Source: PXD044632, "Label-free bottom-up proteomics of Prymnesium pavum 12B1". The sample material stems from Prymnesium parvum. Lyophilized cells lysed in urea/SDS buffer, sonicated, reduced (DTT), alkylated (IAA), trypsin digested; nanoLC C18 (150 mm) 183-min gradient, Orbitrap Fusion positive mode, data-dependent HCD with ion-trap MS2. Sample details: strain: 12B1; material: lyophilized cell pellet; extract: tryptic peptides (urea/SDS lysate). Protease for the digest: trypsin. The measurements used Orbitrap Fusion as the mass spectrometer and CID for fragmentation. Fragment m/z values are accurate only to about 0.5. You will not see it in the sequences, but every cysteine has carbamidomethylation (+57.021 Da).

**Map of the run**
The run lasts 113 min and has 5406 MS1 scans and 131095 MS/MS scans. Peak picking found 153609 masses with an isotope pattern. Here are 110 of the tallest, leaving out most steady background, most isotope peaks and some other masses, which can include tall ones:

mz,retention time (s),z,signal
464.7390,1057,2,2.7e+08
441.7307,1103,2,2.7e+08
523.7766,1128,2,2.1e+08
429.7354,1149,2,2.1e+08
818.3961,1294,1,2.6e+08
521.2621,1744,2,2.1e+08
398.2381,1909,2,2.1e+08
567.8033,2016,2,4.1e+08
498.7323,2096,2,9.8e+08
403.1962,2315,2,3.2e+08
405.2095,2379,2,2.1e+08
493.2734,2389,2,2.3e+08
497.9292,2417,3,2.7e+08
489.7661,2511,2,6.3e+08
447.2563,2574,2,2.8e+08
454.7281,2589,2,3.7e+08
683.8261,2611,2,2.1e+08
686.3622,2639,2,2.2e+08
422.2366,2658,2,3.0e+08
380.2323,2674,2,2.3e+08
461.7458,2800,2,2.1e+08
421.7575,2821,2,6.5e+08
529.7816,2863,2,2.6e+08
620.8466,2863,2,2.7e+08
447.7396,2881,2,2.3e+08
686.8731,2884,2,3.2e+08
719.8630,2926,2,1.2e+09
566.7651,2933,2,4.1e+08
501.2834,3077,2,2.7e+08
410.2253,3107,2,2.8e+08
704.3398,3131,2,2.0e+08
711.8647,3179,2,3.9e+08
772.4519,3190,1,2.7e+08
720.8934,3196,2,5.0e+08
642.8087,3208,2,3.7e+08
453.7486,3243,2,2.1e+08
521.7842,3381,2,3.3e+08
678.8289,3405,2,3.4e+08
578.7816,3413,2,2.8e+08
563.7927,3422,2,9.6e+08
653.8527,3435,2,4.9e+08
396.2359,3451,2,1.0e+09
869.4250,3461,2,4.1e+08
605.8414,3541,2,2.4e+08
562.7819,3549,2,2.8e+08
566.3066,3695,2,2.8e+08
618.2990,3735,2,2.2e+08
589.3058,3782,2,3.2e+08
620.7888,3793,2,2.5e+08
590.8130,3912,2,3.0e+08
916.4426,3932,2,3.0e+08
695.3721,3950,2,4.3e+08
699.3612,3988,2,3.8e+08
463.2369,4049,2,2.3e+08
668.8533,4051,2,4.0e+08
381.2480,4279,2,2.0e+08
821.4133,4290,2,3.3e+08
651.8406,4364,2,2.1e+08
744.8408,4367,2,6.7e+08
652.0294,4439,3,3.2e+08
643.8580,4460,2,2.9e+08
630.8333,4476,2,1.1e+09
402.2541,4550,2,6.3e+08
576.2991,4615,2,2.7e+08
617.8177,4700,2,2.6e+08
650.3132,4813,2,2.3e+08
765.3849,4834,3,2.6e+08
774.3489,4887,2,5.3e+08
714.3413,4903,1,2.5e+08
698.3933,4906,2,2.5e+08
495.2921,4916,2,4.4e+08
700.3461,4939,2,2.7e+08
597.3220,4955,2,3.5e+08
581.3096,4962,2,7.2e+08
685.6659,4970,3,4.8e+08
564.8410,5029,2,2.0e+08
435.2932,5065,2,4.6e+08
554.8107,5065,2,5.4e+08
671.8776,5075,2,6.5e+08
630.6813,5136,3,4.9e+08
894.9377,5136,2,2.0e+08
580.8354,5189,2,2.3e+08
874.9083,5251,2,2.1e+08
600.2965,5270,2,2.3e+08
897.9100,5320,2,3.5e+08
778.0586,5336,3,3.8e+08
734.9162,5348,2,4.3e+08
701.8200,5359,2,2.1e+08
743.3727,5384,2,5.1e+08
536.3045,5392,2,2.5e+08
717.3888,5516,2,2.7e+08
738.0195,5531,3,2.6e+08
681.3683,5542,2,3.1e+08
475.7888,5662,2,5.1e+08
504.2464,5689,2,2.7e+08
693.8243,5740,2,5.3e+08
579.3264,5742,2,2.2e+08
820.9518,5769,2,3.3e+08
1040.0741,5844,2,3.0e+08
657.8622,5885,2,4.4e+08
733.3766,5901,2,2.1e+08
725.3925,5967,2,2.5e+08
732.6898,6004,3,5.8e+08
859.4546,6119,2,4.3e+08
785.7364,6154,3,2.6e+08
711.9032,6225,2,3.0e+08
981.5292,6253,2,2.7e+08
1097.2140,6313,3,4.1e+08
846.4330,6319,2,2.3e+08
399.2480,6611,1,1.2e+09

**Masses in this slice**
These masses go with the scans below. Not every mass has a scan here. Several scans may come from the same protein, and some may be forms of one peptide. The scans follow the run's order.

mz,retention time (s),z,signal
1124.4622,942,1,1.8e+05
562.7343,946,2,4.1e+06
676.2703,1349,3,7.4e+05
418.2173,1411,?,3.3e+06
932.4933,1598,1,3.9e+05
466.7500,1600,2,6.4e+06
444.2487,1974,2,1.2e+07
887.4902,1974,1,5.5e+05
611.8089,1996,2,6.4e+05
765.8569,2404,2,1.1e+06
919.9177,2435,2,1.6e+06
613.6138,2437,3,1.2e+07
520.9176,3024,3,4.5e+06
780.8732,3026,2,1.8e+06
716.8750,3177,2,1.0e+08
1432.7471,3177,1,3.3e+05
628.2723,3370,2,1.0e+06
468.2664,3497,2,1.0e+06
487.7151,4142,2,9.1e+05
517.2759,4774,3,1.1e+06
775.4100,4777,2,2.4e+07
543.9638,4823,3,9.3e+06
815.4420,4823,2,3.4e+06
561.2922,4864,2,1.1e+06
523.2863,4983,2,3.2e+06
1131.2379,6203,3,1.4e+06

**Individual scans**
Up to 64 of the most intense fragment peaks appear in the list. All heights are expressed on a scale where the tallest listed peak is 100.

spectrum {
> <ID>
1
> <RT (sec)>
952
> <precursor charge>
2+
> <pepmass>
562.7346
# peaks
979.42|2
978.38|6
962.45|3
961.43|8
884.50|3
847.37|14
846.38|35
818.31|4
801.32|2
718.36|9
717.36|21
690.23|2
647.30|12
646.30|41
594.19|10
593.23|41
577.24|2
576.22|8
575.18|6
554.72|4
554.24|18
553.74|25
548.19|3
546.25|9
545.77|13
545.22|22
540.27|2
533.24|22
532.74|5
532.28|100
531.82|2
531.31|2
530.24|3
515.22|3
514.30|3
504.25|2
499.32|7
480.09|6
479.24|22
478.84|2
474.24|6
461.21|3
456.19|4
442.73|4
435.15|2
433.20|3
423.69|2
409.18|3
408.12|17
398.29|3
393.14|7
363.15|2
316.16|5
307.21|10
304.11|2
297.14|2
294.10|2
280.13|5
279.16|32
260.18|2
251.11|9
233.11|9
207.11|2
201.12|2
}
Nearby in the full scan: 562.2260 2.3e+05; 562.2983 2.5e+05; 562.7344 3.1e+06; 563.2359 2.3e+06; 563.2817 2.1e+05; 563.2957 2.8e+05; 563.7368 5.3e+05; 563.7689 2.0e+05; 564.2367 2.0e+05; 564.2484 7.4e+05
Proposed peptide: YDEANPQCK
Confidence in the match: almost certain
From: 60S ribosomal protein L18a (AB1Y20_003083, A0AB34JCL2)
Ion assignments: y2 (307.21) | y3 (435.15) | y4 (532.28) | y5 (646.30) | y6 (717.36) | y7 (846.38) | y7 2+ (423.69) | b2 (279.16) | b3 (408.12) | b4 (479.24) | b5 (593.23) | b6 (690.23) | b7 (818.31) | b8 (978.38) | y4-H2O (514.30) | y4-NH3 (515.22) | b4-H2O (461.21) | b5-H2O (575.18) | b5-NH3 (576.22) | b7-NH3 (801.32) | a2 (251.11) | p-H2O 2+ (553.74) | b3 isotope (409.18) | b4 isotope (480.09) | b5-NH3 isotope (577.24) | b5 isotope (594.19) | y5 isotope (647.30) | y6 isotope (718.36) | y7 isotope (847.37) | b8 isotope (979.42)

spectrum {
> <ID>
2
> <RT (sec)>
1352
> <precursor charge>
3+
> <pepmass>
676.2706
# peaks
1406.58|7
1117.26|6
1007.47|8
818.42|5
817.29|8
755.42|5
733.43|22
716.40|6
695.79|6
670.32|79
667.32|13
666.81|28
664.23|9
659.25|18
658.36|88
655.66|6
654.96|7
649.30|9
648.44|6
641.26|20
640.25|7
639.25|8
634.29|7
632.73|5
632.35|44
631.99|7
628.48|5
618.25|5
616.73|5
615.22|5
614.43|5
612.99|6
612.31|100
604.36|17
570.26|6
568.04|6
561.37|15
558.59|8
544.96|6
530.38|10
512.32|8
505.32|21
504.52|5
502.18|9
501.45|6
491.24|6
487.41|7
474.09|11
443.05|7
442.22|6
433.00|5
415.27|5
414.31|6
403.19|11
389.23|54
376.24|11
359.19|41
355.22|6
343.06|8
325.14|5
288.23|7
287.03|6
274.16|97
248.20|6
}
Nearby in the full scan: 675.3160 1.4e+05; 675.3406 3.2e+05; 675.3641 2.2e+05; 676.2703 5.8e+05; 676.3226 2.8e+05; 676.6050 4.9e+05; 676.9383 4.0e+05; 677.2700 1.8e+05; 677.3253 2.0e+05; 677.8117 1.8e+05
Proposed peptide: QSDCEREDNCEVEGATK
Confidence in the match: almost certain
From: Uncharacterized protein (AB1Y20_017432, A0AB34JPD3)
Ion assignments: y2 (248.20) | y4 (376.24) | y5 (505.32) | y6 (604.36) | y7 (733.43) | y9 (1007.47) | y9 2+ (504.52) | b4 (491.24) | y4-NH3 (359.19) | y7-NH3 (716.40) | b4-NH3 (474.09) | b13-H2O 2+ (817.29) | b8-NH3 2+ or b8-H2O 2+ (502.18) | p-H2O 3+ (670.32)

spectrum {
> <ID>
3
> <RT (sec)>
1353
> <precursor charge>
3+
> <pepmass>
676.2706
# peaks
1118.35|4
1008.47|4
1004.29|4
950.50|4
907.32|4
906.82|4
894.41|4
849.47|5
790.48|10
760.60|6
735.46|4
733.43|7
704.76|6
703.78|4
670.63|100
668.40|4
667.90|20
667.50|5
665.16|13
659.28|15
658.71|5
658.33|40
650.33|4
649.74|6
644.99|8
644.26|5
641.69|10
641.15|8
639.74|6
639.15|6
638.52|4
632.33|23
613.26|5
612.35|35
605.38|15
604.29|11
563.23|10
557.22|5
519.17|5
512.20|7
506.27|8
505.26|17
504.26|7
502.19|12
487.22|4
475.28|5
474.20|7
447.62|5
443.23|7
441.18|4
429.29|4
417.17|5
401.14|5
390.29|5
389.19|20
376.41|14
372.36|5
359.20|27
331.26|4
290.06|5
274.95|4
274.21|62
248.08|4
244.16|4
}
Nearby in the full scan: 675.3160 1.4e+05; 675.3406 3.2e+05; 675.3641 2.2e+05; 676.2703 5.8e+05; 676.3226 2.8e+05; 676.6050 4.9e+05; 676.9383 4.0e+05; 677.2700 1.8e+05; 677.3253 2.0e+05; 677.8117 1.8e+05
The same precursor as scan 2 and at about the same time. The peaks in common include scan 2's y2, y4, y5, y6, y7 and y9 2+.
Proposed peptide: QSDCEREDNCEVEGATK
Confidence in the match: almost certain
From: Uncharacterized protein (AB1Y20_017432, A0AB34JPD3)
Ion assignments: y2 (248.08) | y4 (376.41) | y5 (505.26) | y6 (604.29) | y7 (733.43) | y9 2+ (504.26) | b3 (331.26) | y4-NH3 (359.20) | b4-NH3 (474.20) | p-H2O 3+ (670.63) | y5 isotope (506.27)

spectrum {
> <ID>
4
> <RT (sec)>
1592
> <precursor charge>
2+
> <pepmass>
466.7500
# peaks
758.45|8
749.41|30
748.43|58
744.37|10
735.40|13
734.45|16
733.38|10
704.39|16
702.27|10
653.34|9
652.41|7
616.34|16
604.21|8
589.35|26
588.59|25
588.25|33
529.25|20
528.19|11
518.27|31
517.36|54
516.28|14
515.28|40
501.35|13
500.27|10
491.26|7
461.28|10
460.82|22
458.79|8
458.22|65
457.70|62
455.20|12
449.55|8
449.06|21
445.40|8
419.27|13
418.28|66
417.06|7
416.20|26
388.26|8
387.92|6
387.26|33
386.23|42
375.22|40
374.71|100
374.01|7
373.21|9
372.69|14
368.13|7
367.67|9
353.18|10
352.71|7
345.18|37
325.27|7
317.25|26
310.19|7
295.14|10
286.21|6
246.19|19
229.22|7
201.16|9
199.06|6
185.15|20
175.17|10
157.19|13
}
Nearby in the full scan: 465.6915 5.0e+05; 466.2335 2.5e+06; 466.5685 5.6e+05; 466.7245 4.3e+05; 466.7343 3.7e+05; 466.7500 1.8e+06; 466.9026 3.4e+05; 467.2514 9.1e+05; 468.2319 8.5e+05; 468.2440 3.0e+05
Proposed peptide: LACAVTAAR
Confidence in the match: almost certain
From: 1-deoxy-D-xylulose-5-phosphate synthase (AB1Y20_016559, A0AB34ID38)
Ion assignments: y1 (175.17) | y2 (246.19) | y4 (418.28) | y5 (517.36) | y6 (588.25) | y7 (748.43) | y7 2+ (374.71) | b2 (185.15) | b3 (345.18) | b4 (416.20) | b5 (515.28) | b6 (616.34) | b8 (758.45) | y2-NH3 (229.22) | y5-NH3 (500.27) | a2 or y1-H2O (157.19) | y3 or a3 (317.25) | p-H2O 2+ (457.70) | b4 isotope (417.06) | y4 isotope (419.27) | b5 isotope (516.28) | y7 isotope (749.41)

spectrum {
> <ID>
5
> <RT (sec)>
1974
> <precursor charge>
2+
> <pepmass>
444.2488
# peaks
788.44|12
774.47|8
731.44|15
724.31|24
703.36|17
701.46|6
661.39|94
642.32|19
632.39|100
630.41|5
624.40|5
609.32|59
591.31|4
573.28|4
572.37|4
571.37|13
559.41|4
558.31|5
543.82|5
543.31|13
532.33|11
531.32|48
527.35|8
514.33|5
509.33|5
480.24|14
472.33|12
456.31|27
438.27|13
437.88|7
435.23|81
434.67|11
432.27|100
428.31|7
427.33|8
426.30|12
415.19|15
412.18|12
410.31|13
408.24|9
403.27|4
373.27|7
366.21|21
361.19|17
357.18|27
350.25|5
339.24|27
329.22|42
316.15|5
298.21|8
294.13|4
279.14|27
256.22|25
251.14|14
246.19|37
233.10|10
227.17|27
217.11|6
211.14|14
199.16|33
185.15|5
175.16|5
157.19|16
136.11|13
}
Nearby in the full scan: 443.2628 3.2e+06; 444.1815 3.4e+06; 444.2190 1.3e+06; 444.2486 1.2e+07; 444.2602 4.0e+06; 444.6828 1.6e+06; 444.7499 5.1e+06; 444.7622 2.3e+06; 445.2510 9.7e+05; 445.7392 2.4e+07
Proposed peptide: VGVTVADAR
Confidence in the match: almost certain
From: 1-deoxy-D-xylulose-5-phosphate synthase (AB1Y20_016559, A0AB34ID38)
Ion assignments: y1 (175.16) | y2 (246.19) | y3 (361.19) | y4 (432.27) | y5 (531.32) | y6 (632.39) | y7 (731.44) | y7 2+ (366.21) | y8 (788.44) | b3 (256.22) | b4 (357.18) | b5 (456.31) | b6 (527.35) | b7 (642.32) | y4-NH3 (415.19) | y5-NH3 (514.33) | b4-H2O (339.24) | b5-H2O (438.27) | b6-H2O (509.33) | b7-H2O (624.40) | b2 or y1-H2O (157.19) | p-H2O 2+ (435.23) | y5 isotope (532.33)

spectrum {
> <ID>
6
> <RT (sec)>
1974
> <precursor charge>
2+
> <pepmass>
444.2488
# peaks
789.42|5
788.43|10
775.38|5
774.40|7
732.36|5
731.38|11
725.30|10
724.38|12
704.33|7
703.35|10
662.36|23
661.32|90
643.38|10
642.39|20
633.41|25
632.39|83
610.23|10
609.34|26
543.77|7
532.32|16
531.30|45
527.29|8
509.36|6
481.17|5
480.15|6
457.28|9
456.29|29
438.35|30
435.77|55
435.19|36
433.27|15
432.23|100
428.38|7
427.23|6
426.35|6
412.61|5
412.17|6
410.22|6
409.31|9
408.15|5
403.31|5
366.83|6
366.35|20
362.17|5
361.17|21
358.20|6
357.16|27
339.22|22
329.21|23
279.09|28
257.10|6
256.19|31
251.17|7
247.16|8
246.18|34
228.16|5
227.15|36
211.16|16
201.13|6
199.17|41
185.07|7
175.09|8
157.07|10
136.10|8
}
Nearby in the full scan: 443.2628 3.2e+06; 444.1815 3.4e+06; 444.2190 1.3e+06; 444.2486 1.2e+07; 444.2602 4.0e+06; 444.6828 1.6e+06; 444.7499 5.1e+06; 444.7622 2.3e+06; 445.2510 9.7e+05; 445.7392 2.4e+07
Same precursor as scan 5 and at about the same time. The peaks in common include scan 5's y2, y3, y4, y5, y6, y7, y7 2+ and y8.
Proposed peptide: VGVTVADAR
Confidence in the match: almost certain
From: 1-deoxy-D-xylulose-5-phosphate synthase (AB1Y20_016559, A0AB34ID38)
Ion assignments: y1 (175.09) | y2 (246.18) | y3 (361.17) | y4 (432.23) | y5 (531.30) | y6 (632.39) | y7 (731.38) | y7 2+ (366.35) | y8 (788.43) | b2 (157.07) | b3 (256.19) | b4 (357.16) | b5 (456.29) | b6 (527.29) | b7 (642.39) | b4-H2O (339.22) | b5-H2O (438.35) | b6-H2O (509.36) | a4 (329.21) | a5 (428.38) | p-H2O 2+ (435.19) | b4 isotope (358.20) | y3 isotope (362.17) | y4 isotope (433.27) | b5 isotope (457.28) | y5 isotope (532.32) | y6 isotope (633.41) | b7 isotope (643.38) | y7 isotope (732.36) | y8 isotope (789.42)

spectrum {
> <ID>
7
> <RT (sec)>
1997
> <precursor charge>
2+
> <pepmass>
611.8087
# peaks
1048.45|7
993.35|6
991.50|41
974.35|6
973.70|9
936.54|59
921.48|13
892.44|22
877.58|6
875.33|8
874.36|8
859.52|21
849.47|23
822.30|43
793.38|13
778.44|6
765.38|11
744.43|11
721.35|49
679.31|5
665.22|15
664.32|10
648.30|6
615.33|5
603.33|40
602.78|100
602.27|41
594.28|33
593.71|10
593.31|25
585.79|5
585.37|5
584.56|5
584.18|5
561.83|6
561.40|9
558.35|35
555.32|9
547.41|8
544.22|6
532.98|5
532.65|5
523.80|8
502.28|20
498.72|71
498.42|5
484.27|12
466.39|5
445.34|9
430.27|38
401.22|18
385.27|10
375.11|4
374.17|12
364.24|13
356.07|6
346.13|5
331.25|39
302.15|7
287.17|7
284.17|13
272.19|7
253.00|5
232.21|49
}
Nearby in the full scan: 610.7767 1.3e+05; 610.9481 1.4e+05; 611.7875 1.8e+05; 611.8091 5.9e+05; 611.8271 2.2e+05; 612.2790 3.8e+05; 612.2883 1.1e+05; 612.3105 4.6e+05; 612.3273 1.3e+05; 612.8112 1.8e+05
Proposed peptide: TGQSQYQVVGR
Confidence in the match: almost certain
From: 60S ribosomal protein L18a (AB1Y20_003083, A0AB34JCL2)
Ion assignments: y2 (232.21) | y3 (331.25) | y4 (430.27) | y5 (558.35) | y6 (721.35) | y7 (849.47) | y8 (936.54) | y9 2+ (532.98) | y10 2+ (561.40) | b3 (287.17) | b4 (374.17) | b5 (502.28) | b6 (665.22) | b7 (793.38) | b8 (892.44) | b9 (991.50) | b10 (1048.45) | y9-H2O 2+ (523.80) | b4-H2O (356.07) | b5-H2O (484.27) | b6-NH3 (648.30) | b8-H2O (874.36) | b8-NH3 (875.33) | a4 (346.13) | a7 (765.38) | p-H2O 2+ (602.78) | b4 isotope (375.11)

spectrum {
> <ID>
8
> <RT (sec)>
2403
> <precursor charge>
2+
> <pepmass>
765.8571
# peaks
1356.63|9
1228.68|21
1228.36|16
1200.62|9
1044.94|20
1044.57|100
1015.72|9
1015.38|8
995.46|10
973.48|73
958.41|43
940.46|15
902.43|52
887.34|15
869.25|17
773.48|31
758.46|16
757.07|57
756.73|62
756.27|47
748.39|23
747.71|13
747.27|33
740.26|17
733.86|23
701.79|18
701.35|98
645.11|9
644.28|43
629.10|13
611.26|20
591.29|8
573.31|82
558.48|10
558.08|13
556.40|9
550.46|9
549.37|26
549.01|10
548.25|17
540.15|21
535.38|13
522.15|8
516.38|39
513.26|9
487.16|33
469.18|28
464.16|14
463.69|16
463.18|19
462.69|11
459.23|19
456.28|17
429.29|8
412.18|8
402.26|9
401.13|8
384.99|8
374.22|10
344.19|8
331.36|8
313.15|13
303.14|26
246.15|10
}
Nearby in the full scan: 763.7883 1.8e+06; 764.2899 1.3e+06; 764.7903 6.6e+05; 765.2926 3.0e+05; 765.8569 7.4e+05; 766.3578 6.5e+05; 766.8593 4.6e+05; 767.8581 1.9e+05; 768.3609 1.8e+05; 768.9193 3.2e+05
Proposed peptide: GASDGVAAEEAGGGVGAR
Confidence in the match: almost certain
From: PH domain-containing protein (AB1Y20_013426, A0AB34IFK5)
Ion assignments: y2 (246.15) | y3 (303.14) | y4 (402.26) | y5 (459.23) | y6 (516.38) | y7 (573.31) | y8 (644.28) | y9 (773.48) | y10 (902.43) | y11 (973.48) | y12 (1044.57) | y14 (1200.62) | y16 2+ (701.79) | b4 (331.36) | b6 (487.16) | b7 (558.08) | b8 (629.10) | b9 (758.46) | b10 (887.34) | b11 (958.41) | b12 (1015.38) | b15 (1228.68) | b17 (1356.63) | y4-NH3 (384.99) | b4-H2O (313.15) | b6-H2O (469.18) | b7-H2O (540.15) | b8-H2O (611.26) | b9-H2O (740.26) | b10-H2O (869.25) | b11-H2O (940.46) | p-H2O 2+ (756.73) | y8 isotope (645.11)

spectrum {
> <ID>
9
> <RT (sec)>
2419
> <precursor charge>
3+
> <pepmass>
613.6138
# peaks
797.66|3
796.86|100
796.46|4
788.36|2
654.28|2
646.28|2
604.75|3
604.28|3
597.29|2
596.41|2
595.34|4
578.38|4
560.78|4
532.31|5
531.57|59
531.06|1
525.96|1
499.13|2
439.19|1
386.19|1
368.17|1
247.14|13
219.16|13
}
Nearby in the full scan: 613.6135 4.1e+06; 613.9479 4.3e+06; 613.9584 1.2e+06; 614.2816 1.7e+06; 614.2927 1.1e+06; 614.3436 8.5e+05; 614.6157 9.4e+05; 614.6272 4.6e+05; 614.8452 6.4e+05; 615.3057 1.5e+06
Proposed peptide: FVPNEKYDEANPQCK
Confidence in the match: about even
From: 60S ribosomal protein L18a (AB1Y20_003083, A0AB34JCL2), if the peptide is right
Ion assignments: y4 (532.31) | y5 (646.28) | y13 2+ (796.86) | y13 3+ (531.57) | b2 (247.14) | a2 (219.16)

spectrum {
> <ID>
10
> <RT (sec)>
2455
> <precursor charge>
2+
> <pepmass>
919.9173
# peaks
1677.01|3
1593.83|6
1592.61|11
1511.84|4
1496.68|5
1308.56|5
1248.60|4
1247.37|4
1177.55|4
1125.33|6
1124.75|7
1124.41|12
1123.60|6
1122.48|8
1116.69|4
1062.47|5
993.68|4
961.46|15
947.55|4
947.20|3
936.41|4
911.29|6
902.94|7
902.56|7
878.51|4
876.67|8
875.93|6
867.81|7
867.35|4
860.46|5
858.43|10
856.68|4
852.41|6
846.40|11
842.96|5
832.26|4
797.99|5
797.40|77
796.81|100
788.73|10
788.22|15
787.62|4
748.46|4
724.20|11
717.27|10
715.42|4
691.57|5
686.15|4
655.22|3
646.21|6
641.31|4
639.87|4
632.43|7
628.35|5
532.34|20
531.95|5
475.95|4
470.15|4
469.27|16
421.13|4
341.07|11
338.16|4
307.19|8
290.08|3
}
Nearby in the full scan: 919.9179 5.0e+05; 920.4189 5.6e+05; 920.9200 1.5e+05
Against scan 1, this peptide measures about 714.37 Da heavier. Recurring here: scan 1's y2, y4, y5, y6 and y7. Shifted by that mass: scan 1's b2 to 993.68 (b8 here), b3 to 1122.48 (b9 here).
Proposed peptide: FVPNEKYDEANPQCK
Confidence in the match: almost certain
From: 60S ribosomal protein L18a (AB1Y20_003083, A0AB34JCL2)
Ion assignments: y2 (307.19) | y4 (532.34) | y5 (646.21) | y6 (717.27) | y7 (846.40) | y8 (961.46) | y9 (1124.41) | y11 2+ (691.57) | y12 2+ (748.46) | y13 (1592.61) | y13 2+ (796.81) | b6 (715.42) | b7 (878.51) | b8 (993.68) | b9 (1122.48) | y2-NH3 (290.08) | y5-H2O (628.35) | b7-H2O (860.46) | b9 isotope (1123.60)

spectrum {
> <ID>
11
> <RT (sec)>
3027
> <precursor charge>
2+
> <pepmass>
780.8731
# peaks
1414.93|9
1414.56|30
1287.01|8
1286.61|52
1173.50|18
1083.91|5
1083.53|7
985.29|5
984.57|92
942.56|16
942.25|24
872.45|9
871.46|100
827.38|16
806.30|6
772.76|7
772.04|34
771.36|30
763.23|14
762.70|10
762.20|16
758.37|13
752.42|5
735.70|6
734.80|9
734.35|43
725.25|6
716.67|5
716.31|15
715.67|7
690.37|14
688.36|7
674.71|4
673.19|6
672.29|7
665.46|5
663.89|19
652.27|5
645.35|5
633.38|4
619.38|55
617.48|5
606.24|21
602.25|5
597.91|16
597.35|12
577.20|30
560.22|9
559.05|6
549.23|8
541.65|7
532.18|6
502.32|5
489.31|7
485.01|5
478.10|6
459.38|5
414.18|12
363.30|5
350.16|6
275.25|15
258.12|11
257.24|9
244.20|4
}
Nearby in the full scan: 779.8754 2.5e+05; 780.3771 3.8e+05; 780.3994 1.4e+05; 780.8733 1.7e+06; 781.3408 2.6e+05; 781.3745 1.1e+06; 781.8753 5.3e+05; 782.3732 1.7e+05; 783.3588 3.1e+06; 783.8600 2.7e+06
Proposed peptide: AYDQVIHDCAIQK
Confidence in the match: almost certain
From: 1-deoxy-D-xylulose-5-phosphate synthase (AB1Y20_016559, A0AB34ID38)
Ion assignments: y2 (275.25) | y4 (459.38) | y5 (619.38) | y6 (734.35) | y7 (871.46) | y8 (984.57) | y9 (1083.53) | y10 2+ (606.24) | y11 2+ (663.89) | b3 (350.16) | b4 (478.10) | b5 (577.20) | b6 (690.37) | b7 (827.38) | b7 2+ (414.18) | b8 (942.56) | b10 (1173.50) | b11 (1286.61) | b12 (1414.56) | y2-H2O (257.24) | y2-NH3 (258.12) | y5-NH3 (602.25) | y6-H2O (716.31) | y10-H2O 2+ (597.35) | b5-NH3 (560.22) | b6-H2O (672.29) | a5 (549.23) | p-H2O 2+ (772.04) | y7 isotope (872.45)

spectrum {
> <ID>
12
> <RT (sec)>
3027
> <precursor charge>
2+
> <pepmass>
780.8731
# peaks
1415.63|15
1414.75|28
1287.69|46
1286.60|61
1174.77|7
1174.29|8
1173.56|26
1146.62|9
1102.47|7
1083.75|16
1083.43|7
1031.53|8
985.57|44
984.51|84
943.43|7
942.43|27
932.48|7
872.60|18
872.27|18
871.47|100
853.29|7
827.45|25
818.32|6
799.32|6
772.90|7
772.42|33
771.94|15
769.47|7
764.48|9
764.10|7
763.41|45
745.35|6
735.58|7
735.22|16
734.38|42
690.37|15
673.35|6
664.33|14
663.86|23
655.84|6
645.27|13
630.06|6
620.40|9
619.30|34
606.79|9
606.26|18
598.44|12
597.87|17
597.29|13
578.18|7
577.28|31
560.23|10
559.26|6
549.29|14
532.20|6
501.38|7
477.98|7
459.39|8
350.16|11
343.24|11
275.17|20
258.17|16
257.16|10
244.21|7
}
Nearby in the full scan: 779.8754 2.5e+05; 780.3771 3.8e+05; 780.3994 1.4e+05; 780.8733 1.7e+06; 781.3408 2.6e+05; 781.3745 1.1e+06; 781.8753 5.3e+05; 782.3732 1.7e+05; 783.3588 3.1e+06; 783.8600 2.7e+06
The same precursor as scan 11 and at about the same time. The peaks in common include scan 11's y4, y5, y6, y7, y8, y9, y10 2+ and y11 2+.
Proposed peptide: AYDQVIHDCAIQK
Confidence in the match: almost certain
From: 1-deoxy-D-xylulose-5-phosphate synthase (AB1Y20_016559, A0AB34ID38)
Ion assignments: y2 (275.17) | y4 (459.39) | y5 (619.30) | y6 (734.38) | y7 (871.47) | y8 (984.51) | y9 (1083.75) | y10 2+ (606.26) | y11 2+ (663.86) | y12 2+ (745.35) | b3 (350.16) | b5 (577.28) | b6 (690.37) | b7 (827.45) | b8 (942.43) | b9 (1102.47) | b10 (1173.56) | b11 (1286.60) | b12 (1414.75) | y2-H2O (257.16) | y2-NH3 (258.17) | y7-H2O (853.29) | y10-H2O 2+ (597.29) | b5-H2O (559.26) | b5-NH3 (560.23) | b6-NH3 (673.35) | a5 (549.29) | p-H2O 2+ (771.94) | b5 isotope (578.18) | y5 isotope (620.40) | y6 isotope (735.22) | b8 isotope (943.43) | y8 isotope (985.57) | b11 isotope (1287.69) | b12 isotope (1415.63)

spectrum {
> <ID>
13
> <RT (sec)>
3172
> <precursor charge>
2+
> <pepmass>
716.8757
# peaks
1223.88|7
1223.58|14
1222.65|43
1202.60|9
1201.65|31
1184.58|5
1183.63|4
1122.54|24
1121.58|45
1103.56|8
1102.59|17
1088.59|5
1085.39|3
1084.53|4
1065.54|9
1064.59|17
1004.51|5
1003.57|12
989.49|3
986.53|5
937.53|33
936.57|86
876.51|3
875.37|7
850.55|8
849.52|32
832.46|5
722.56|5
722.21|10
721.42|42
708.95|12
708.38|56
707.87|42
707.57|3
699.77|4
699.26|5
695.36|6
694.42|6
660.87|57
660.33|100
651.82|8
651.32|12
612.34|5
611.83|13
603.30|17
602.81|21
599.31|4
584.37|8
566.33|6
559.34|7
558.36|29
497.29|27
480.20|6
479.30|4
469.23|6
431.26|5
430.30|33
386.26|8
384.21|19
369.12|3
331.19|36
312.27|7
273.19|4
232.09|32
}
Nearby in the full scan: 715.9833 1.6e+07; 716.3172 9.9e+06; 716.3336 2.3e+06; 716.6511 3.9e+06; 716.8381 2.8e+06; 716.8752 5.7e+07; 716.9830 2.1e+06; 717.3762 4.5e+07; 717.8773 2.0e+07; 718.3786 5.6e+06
Compared with scan 7, this peptide measures about 210.13 Da heavier. Recurring here: that scan's y2, y3, y4, y5, y6, y7 and y8. Shifted by that mass: scan 7's b3 to 497.29 (b5 here), b4 to 584.37 (b6 here), b6 to 875.37 (b8 here), b7 to 1003.57 (b9 here), b8 to 1102.59 (b10 here).
Proposed peptide: LPTGQSQYQVVGR
Confidence in the match: almost certain
From: 60S ribosomal protein L18a (AB1Y20_003083, A0AB34JCL2)
Ion assignments: y2 (232.09) | y3 (331.19) | y4 (430.30) | y5 (558.36) | y6 (721.42) | y7 (849.52) | y8 (936.57) | y9 (1064.59) | y10 (1121.58) | y11 (1222.65) | y11 2+ (611.83) | y12 2+ (660.33) | b3 (312.27) | b4 (369.12) | b5 (497.29) | b6 (584.37) | b8 (875.37) | b9 (1003.57) | b10 (1102.59) | b11 (1201.65) | y7-NH3 (832.46) | y11-H2O 2+ (602.81) | y12-H2O 2+ (651.32) | b5-H2O (479.30) | b5-NH3 (480.20) | b6-H2O (566.33) | b7-H2O (694.42) | b9-NH3 (986.53) | b10-H2O (1084.53) | b11-H2O (1183.63) | b11-NH3 (1184.58) | p-H2O 2+ (707.87) | y4 isotope (431.26) | y5 isotope (559.34) | y7 isotope (850.55) | b8 isotope (876.51) | y8 isotope (937.53) | b9 isotope (1004.51) | y9 isotope (1065.54) | b10-H2O isotope (1085.39) | y10 isotope (1122.54) | b11 isotope (1202.60) | y11 isotope (1223.58)

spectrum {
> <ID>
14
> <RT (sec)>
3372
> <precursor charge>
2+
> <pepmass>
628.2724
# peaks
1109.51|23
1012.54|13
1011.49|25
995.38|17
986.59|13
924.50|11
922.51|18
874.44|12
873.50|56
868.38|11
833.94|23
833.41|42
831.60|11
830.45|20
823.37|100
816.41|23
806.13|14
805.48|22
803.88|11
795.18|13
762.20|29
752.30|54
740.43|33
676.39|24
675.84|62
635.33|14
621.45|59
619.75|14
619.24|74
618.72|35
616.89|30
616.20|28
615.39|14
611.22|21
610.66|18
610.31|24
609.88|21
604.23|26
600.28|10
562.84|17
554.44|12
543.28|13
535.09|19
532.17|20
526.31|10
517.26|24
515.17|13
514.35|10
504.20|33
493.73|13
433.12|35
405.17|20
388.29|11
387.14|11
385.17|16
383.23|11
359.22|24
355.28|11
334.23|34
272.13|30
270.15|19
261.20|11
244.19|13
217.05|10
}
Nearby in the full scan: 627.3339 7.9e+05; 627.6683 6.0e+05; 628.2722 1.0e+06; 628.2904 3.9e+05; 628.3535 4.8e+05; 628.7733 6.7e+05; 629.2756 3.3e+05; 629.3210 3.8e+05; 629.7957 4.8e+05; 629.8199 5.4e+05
Proposed peptide: ADFVAMCEANK
Confidence in the match: almost certain
From: ARMET C-terminal domain-containing protein (AB1Y20_011769, A0AB34IID2)
Ion assignments: y2 (261.20) | y5 (621.45) | y6 (752.30) | y7 (823.37) | y8 (922.51) | b3 (334.23) | b4 (433.12) | b5 (504.20) | b6 (635.33) | b7 (795.18) | b8 (924.50) | b9 (995.38) | b10 (1109.51) | y2-NH3 (244.19) | y5-NH3 (604.23) | a4 (405.17) | p-H2O 2+ (619.24)

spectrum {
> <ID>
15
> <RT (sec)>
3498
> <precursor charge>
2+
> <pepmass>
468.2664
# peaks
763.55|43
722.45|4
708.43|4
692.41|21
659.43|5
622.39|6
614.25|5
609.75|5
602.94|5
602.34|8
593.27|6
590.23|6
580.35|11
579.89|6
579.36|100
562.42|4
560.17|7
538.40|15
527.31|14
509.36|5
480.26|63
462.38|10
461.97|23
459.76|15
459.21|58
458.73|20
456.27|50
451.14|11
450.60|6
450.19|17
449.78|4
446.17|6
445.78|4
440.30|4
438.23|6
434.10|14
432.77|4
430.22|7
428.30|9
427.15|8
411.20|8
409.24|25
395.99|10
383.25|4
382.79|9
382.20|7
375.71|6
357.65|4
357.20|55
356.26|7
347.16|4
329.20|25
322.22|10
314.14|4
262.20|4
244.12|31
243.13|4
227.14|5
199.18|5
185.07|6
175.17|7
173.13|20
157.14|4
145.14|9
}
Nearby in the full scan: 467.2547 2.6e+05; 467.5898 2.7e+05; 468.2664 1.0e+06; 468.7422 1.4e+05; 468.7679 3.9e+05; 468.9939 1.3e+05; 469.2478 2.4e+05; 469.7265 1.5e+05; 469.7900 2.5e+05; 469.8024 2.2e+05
Proposed peptide: TAAIVASFR
Confidence in the match: almost certain
From: SET domain-containing protein (AB1Y20_003132, A0AB34JB25)
Ion assignments: y1 (175.17) | y2 (322.22) | y3 (409.24) | y4 (480.26) | y5 (579.36) | y6 (692.41) | y7 (763.55) | y7 2+ (382.20) | b2 (173.13) | b3 (244.12) | b4 (357.20) | b5 (456.27) | b6 (527.31) | y1-H2O (157.14) | b5-H2O (438.23) | b6-H2O (509.36) | a2 (145.14) | a4 (329.20) | a5 (428.30) | p-H2O 2+ (459.21)

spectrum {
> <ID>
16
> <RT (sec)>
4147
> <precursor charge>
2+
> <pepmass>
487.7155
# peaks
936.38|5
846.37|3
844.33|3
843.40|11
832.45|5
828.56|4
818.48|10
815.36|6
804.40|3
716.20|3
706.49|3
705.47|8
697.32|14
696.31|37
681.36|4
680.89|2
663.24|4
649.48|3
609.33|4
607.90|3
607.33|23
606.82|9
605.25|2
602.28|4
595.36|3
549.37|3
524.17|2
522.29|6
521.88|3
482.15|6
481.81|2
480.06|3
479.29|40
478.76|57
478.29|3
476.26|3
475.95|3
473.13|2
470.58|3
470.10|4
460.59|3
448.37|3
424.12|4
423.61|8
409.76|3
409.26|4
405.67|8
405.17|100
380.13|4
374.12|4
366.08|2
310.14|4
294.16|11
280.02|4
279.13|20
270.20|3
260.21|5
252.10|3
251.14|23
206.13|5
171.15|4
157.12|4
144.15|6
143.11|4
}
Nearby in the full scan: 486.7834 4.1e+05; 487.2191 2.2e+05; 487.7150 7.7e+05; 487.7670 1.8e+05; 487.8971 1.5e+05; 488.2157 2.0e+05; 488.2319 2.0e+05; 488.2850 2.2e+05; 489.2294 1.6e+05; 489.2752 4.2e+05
Proposed peptide: MFTADDFK
Confidence in the match: almost certain
From: ARMET C-terminal domain-containing protein (AB1Y20_011769, A0AB34IID2)
Ion assignments: y2 (294.16) | y3 (409.26) | y4 (524.17) | y5 (595.36) | y6 (696.31) | y7 (843.40) | b2 (279.13) | b3 (380.13) | b6 (681.36) | b6-H2O (663.24) | a2 (251.14) | p-H2O 2+ (478.76) | y6 isotope (697.32) | y7 isotope (844.33)

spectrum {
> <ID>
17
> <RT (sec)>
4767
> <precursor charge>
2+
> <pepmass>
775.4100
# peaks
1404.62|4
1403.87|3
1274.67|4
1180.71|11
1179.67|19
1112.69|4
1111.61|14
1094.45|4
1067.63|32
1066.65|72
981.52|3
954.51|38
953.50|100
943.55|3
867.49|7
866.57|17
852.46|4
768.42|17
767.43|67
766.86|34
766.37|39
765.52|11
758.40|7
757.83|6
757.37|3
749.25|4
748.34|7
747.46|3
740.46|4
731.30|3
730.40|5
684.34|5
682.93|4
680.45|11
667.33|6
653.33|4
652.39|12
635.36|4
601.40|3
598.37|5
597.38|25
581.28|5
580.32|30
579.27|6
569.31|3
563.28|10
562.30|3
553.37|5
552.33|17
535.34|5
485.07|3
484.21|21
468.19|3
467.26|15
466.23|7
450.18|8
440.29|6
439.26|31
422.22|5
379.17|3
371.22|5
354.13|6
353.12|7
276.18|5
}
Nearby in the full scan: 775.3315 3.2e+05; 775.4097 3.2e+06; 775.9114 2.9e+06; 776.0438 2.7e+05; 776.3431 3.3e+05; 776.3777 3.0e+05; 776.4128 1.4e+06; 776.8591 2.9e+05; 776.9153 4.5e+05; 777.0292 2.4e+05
Proposed peptide: ANGQIISVSQIYEK
Confidence in the match: almost certain
From: 60S ribosomal protein L18a (AB1Y20_003083, A0AB34JCL2)
Ion assignments: y2 (276.18) | y3 (439.26) | y4 (552.33) | y5 (680.45) | y6 (767.43) | y7 (866.57) | y8 (953.50) | y9 (1066.65) | y10 (1179.67) | y12 2+ (682.93) | b4 (371.22) | b5 (484.21) | b6 (597.38) | b7 (684.34) | b11 (1111.61) | b12 (1274.67) | b13 (1403.87) | y3-NH3 (422.22) | y4-NH3 (535.34) | b4-H2O (353.12) | b5-H2O (466.23) | b5-NH3 (467.26) | b6-H2O (579.27) | b6-NH3 (580.32) | b7-NH3 (667.33) | b8-H2O (765.52) | b9-H2O (852.46) | b10-NH3 (981.52) | a6 (569.31) | p-H2O 2+ (766.37) | y3 isotope (440.29) | b5-NH3 isotope (468.19) | b5 isotope (485.07) | y4 isotope (553.37) | b6-NH3 isotope (581.28) | b6 isotope (598.37) | y6 isotope (768.42) | y7 isotope (867.49) | y8 isotope (954.51) | y9 isotope (1067.63) | b11 isotope (1112.69) | y10 isotope (1180.71)

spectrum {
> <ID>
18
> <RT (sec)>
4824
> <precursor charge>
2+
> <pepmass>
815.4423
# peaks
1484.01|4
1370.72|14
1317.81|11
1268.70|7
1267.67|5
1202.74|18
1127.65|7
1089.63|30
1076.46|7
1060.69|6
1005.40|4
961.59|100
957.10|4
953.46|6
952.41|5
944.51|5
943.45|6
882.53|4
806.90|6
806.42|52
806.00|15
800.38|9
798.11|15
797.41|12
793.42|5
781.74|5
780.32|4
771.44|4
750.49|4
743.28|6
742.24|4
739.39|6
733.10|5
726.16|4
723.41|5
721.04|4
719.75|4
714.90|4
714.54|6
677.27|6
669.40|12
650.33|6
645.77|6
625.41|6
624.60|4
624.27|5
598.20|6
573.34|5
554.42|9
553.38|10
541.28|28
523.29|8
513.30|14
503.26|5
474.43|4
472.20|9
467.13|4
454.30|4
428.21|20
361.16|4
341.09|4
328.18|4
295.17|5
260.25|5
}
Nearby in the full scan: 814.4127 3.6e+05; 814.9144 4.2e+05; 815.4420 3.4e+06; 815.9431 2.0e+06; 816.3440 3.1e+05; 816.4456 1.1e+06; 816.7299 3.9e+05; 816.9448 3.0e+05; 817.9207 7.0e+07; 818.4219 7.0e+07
Proposed peptide: SPQDLKPFTINELK
Confidence in the match: almost certain
From: 1-deoxy-D-xylulose-5-phosphate synthase (AB1Y20_016559, A0AB34ID38)
Ion assignments: y2 (260.25) | y4 (503.26) | y8 (961.59) | y9 (1089.63) | y10 (1202.74) | y11 (1317.81) | y12 2+ (723.41) | b4 (428.21) | b5 (541.28) | b6 (669.40) | b10 (1127.65) | b12 (1370.72) | b3-H2O (295.17) | b5-H2O (523.29) | a5 (513.30) | p-H2O 2+ (806.42)

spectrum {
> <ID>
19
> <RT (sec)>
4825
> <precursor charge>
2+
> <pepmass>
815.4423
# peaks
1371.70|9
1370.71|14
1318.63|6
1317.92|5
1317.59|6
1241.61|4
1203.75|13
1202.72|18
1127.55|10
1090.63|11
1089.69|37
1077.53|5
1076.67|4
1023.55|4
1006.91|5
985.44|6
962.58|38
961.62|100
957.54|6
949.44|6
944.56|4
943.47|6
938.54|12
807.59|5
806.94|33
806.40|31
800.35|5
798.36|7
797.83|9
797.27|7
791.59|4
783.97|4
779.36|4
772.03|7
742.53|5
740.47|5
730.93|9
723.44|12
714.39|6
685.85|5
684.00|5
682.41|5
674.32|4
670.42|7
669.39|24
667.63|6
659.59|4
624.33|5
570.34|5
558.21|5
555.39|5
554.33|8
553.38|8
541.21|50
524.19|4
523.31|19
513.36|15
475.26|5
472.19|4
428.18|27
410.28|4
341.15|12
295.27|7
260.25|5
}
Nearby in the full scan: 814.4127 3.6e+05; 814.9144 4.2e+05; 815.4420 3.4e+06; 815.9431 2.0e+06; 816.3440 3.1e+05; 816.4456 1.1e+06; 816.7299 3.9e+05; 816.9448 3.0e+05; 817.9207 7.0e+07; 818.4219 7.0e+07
The same precursor as scan 18 and at about the same time. The peaks in common include that scan's b6, b10, b12, y2, y8, y9, y10 and y12 2+.
Proposed peptide: SPQDLKPFTINELK
Confidence in the match: almost certain
From: 1-deoxy-D-xylulose-5-phosphate synthase (AB1Y20_016559, A0AB34ID38)
Ion assignments: y2 (260.25) | y8 (961.62) | y9 (1089.69) | y10 (1202.72) | y12 2+ (723.44) | y13 2+ (772.03) | b4 (428.18) | b5 (541.21) | b6 (669.39) | b10 (1127.55) | b11 (1241.61) | b12 (1370.71) | y8-H2O (943.47) | b3-H2O (295.27) | b4-H2O (410.28) | b5-H2O (523.31) | a5 (513.36) | p-H2O 2+ (806.40) | b6 isotope (670.42) | y8 isotope (962.58) | y9 isotope (1090.63) | y10 isotope (1203.75) | b12 isotope (1371.70)

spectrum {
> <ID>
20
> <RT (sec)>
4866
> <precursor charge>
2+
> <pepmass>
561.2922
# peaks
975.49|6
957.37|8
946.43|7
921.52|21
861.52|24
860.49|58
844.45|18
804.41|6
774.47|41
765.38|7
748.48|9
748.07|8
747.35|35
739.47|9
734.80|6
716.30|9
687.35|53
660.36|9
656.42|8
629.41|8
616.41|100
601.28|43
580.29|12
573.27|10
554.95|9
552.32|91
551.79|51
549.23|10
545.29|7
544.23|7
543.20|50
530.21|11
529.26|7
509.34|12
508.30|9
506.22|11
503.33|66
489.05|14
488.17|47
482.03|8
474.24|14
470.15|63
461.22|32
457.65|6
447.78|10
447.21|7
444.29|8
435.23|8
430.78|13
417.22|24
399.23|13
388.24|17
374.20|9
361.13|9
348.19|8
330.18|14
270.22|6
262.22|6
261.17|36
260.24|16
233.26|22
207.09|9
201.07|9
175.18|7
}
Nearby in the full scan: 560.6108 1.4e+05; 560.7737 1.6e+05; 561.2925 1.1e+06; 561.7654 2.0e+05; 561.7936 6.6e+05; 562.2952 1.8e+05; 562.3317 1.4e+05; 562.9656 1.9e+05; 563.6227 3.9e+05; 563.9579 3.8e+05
Proposed peptide: EAFSALDGALK
Confidence in the match: almost certain
From: Thioesterase domain-containing protein (AB1Y20_000818, A0AB34K604)
Ion assignments: y2 (260.24) | y4 (388.24) | y5 (503.33) | y6 (616.41) | y7 (687.35) | y8 (774.47) | y9 (921.52) | y9 2+ (461.22) | b2 (201.07) | b3 (348.19) | b4 (435.23) | b5 (506.22) | b10 (975.49) | b3-H2O (330.18) | b4-H2O (417.22) | b7-H2O (716.30) | b9-H2O (844.45) | b10-H2O (957.37) | p-H2O 2+ (552.32)

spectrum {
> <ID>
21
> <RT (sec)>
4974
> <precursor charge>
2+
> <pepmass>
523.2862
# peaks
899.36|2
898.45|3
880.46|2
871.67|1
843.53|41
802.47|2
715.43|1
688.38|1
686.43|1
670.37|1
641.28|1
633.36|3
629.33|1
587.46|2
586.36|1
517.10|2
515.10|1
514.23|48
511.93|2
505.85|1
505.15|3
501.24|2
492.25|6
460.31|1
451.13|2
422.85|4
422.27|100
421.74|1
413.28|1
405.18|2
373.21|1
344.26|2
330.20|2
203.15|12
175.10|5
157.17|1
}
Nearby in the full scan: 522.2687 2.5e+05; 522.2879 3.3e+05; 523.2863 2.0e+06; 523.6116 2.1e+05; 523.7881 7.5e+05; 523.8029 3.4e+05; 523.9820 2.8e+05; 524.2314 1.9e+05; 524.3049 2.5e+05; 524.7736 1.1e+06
Proposed peptide: TTPLLDMVR
Confidence in the match: highly likely
From: 1-deoxy-D-xylulose-5-phosphate synthase (AB1Y20_016559, A0AB34ID38)
Ion assignments: y5 (633.36) | y7 (843.53) | y7 2+ (422.27) | b2 (203.15) | p-H2O 2+ (514.23)

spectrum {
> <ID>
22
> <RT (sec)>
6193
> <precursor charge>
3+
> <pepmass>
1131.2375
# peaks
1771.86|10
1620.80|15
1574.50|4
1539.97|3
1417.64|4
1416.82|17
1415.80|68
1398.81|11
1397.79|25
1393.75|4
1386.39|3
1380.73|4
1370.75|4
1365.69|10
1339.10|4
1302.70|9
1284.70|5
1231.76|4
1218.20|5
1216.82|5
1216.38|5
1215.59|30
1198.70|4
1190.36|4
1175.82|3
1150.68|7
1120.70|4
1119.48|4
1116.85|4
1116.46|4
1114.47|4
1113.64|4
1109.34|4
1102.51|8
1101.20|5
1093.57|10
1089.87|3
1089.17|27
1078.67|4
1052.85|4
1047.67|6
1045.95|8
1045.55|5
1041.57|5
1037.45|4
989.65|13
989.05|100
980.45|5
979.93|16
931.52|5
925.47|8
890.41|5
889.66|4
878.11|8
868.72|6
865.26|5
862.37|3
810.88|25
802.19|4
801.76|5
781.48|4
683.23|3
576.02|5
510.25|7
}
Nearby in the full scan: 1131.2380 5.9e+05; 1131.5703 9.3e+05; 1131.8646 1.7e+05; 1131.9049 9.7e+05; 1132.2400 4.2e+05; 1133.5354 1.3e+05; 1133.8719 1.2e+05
Proposed peptide: VIVIYNDNGQVSLPTGTPSAGGTGPAGSLSAYTAR
Confidence in the match: highly likely
From: 1-deoxy-D-xylulose-5-phosphate synthase (AB1Y20_016559, A0AB34ID38)
Ion assignments: y4 (510.25) | y7 (781.48) | y9 (925.47) | y11 (1093.57) | y12 (1150.68) | y15 (1365.69) | y18 (1620.80) | y18 2+ (810.88) | y22 2+ (989.05) | y23 2+ (1045.95) | y24 2+ (1089.17) | b8 (931.52) | b10 (1116.46) | b11 (1215.59) | b12 (1302.70) | b13 (1415.80) | b17 (1771.86) | y22-H2O 2+ (979.93) | b12-H2O (1284.70) | b13-H2O (1397.79) | b13-H2O isotope (1398.81) | b13 isotope (1416.82)

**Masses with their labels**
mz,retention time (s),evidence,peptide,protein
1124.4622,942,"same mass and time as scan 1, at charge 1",YDEANPQCK,60S ribosomal protein L18a (A0AB34JCL2)
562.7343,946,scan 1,YDEANPQCK,60S ribosomal protein L18a (A0AB34JCL2)
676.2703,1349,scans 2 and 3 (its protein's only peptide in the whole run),QSDCEREDNCEVEGATK,Uncharacterized protein (A0AB34JPD3) (rests on one peptide)
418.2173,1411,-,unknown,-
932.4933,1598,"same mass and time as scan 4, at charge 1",LACAVTAAR,1-deoxy-D-xylulose-5-phosphate synthase (A0AB34ID38)
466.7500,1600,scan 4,LACAVTAAR,1-deoxy-D-xylulose-5-phosphate synthase (A0AB34ID38)
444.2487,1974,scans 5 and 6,VGVTVADAR,1-deoxy-D-xylulose-5-phosphate synthase (A0AB34ID38)
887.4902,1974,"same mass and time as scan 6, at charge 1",VGVTVADAR,1-deoxy-D-xylulose-5-phosphate synthase (A0AB34ID38)
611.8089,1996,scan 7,TGQSQYQVVGR,60S ribosomal protein L18a (A0AB34JCL2)
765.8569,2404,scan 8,GASDGVAAEEAGGGVGAR,PH domain-containing protein (A0AB34IFK5)
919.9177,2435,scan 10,FVPNEKYDEANPQCK,60S ribosomal protein L18a (A0AB34JCL2)
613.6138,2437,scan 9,FVPNEKYDEANPQCK (uncertain),"60S ribosomal protein L18a (A0AB34JCL2), if the peptide is right"
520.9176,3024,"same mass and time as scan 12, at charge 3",AYDQVIHDCAIQK,1-deoxy-D-xylulose-5-phosphate synthase (A0AB34ID38)
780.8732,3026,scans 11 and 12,AYDQVIHDCAIQK,1-deoxy-D-xylulose-5-phosphate synthase (A0AB34ID38)
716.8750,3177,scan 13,LPTGQSQYQVVGR,60S ribosomal protein L18a (A0AB34JCL2)
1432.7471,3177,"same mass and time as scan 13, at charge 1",LPTGQSQYQVVGR,60S ribosomal protein L18a (A0AB34JCL2)
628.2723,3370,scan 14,ADFVAMCEANK,ARMET C-terminal domain-containing protein (A0AB34IID2)
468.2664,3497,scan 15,TAAIVASFR,SET domain-containing protein (A0AB34JB25)
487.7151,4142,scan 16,MFTADDFK,ARMET C-terminal domain-containing protein (A0AB34IID2)
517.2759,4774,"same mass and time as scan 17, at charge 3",ANGQIISVSQIYEK,60S ribosomal protein L18a (A0AB34JCL2)
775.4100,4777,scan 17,ANGQIISVSQIYEK,60S ribosomal protein L18a (A0AB34JCL2)
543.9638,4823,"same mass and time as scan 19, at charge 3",SPQDLKPFTINELK,1-deoxy-D-xylulose-5-phosphate synthase (A0AB34ID38)
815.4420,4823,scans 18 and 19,SPQDLKPFTINELK,1-deoxy-D-xylulose-5-phosphate synthase (A0AB34ID38)
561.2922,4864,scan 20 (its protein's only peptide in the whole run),EAFSALDGALK,Thioesterase domain-containing protein (A0AB34K604) (rests on one peptide)
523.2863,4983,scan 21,TTPLLDMVR,1-deoxy-D-xylulose-5-phosphate synthase (A0AB34ID38)
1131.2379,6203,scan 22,VIVIYNDNGQVSLPTGTPSAGGTGPAGSLSAYTAR,1-deoxy-D-xylulose-5-phosphate synthase (A0AB34ID38)

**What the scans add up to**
- Scans 1, 7, 10, 13 and 17: 5 peptides of 60S ribosomal protein L18a (AB1Y20_003083, A0AB34JCL2). These scans cover residues 16-43 and 74-87 of its 195 residues. Scan 9 may belong here too.
- Scans 4, 5, 6, 11, 12, 18, 19, 21 and 22: 6 peptides of 1-deoxy-D-xylulose-5-phosphate synthase (AB1Y20_016559, A0AB34ID38). These scans cover residues 66-88, 234-268, 472-484, 606-614 and 623-631 of its 738 residues.
- Scans 14 and 16: 2 peptides of ARMET C-terminal domain-containing protein (AB1Y20_011769, A0AB34IID2). These scans cover residues 46-56 and 96-103 of its 190 residues.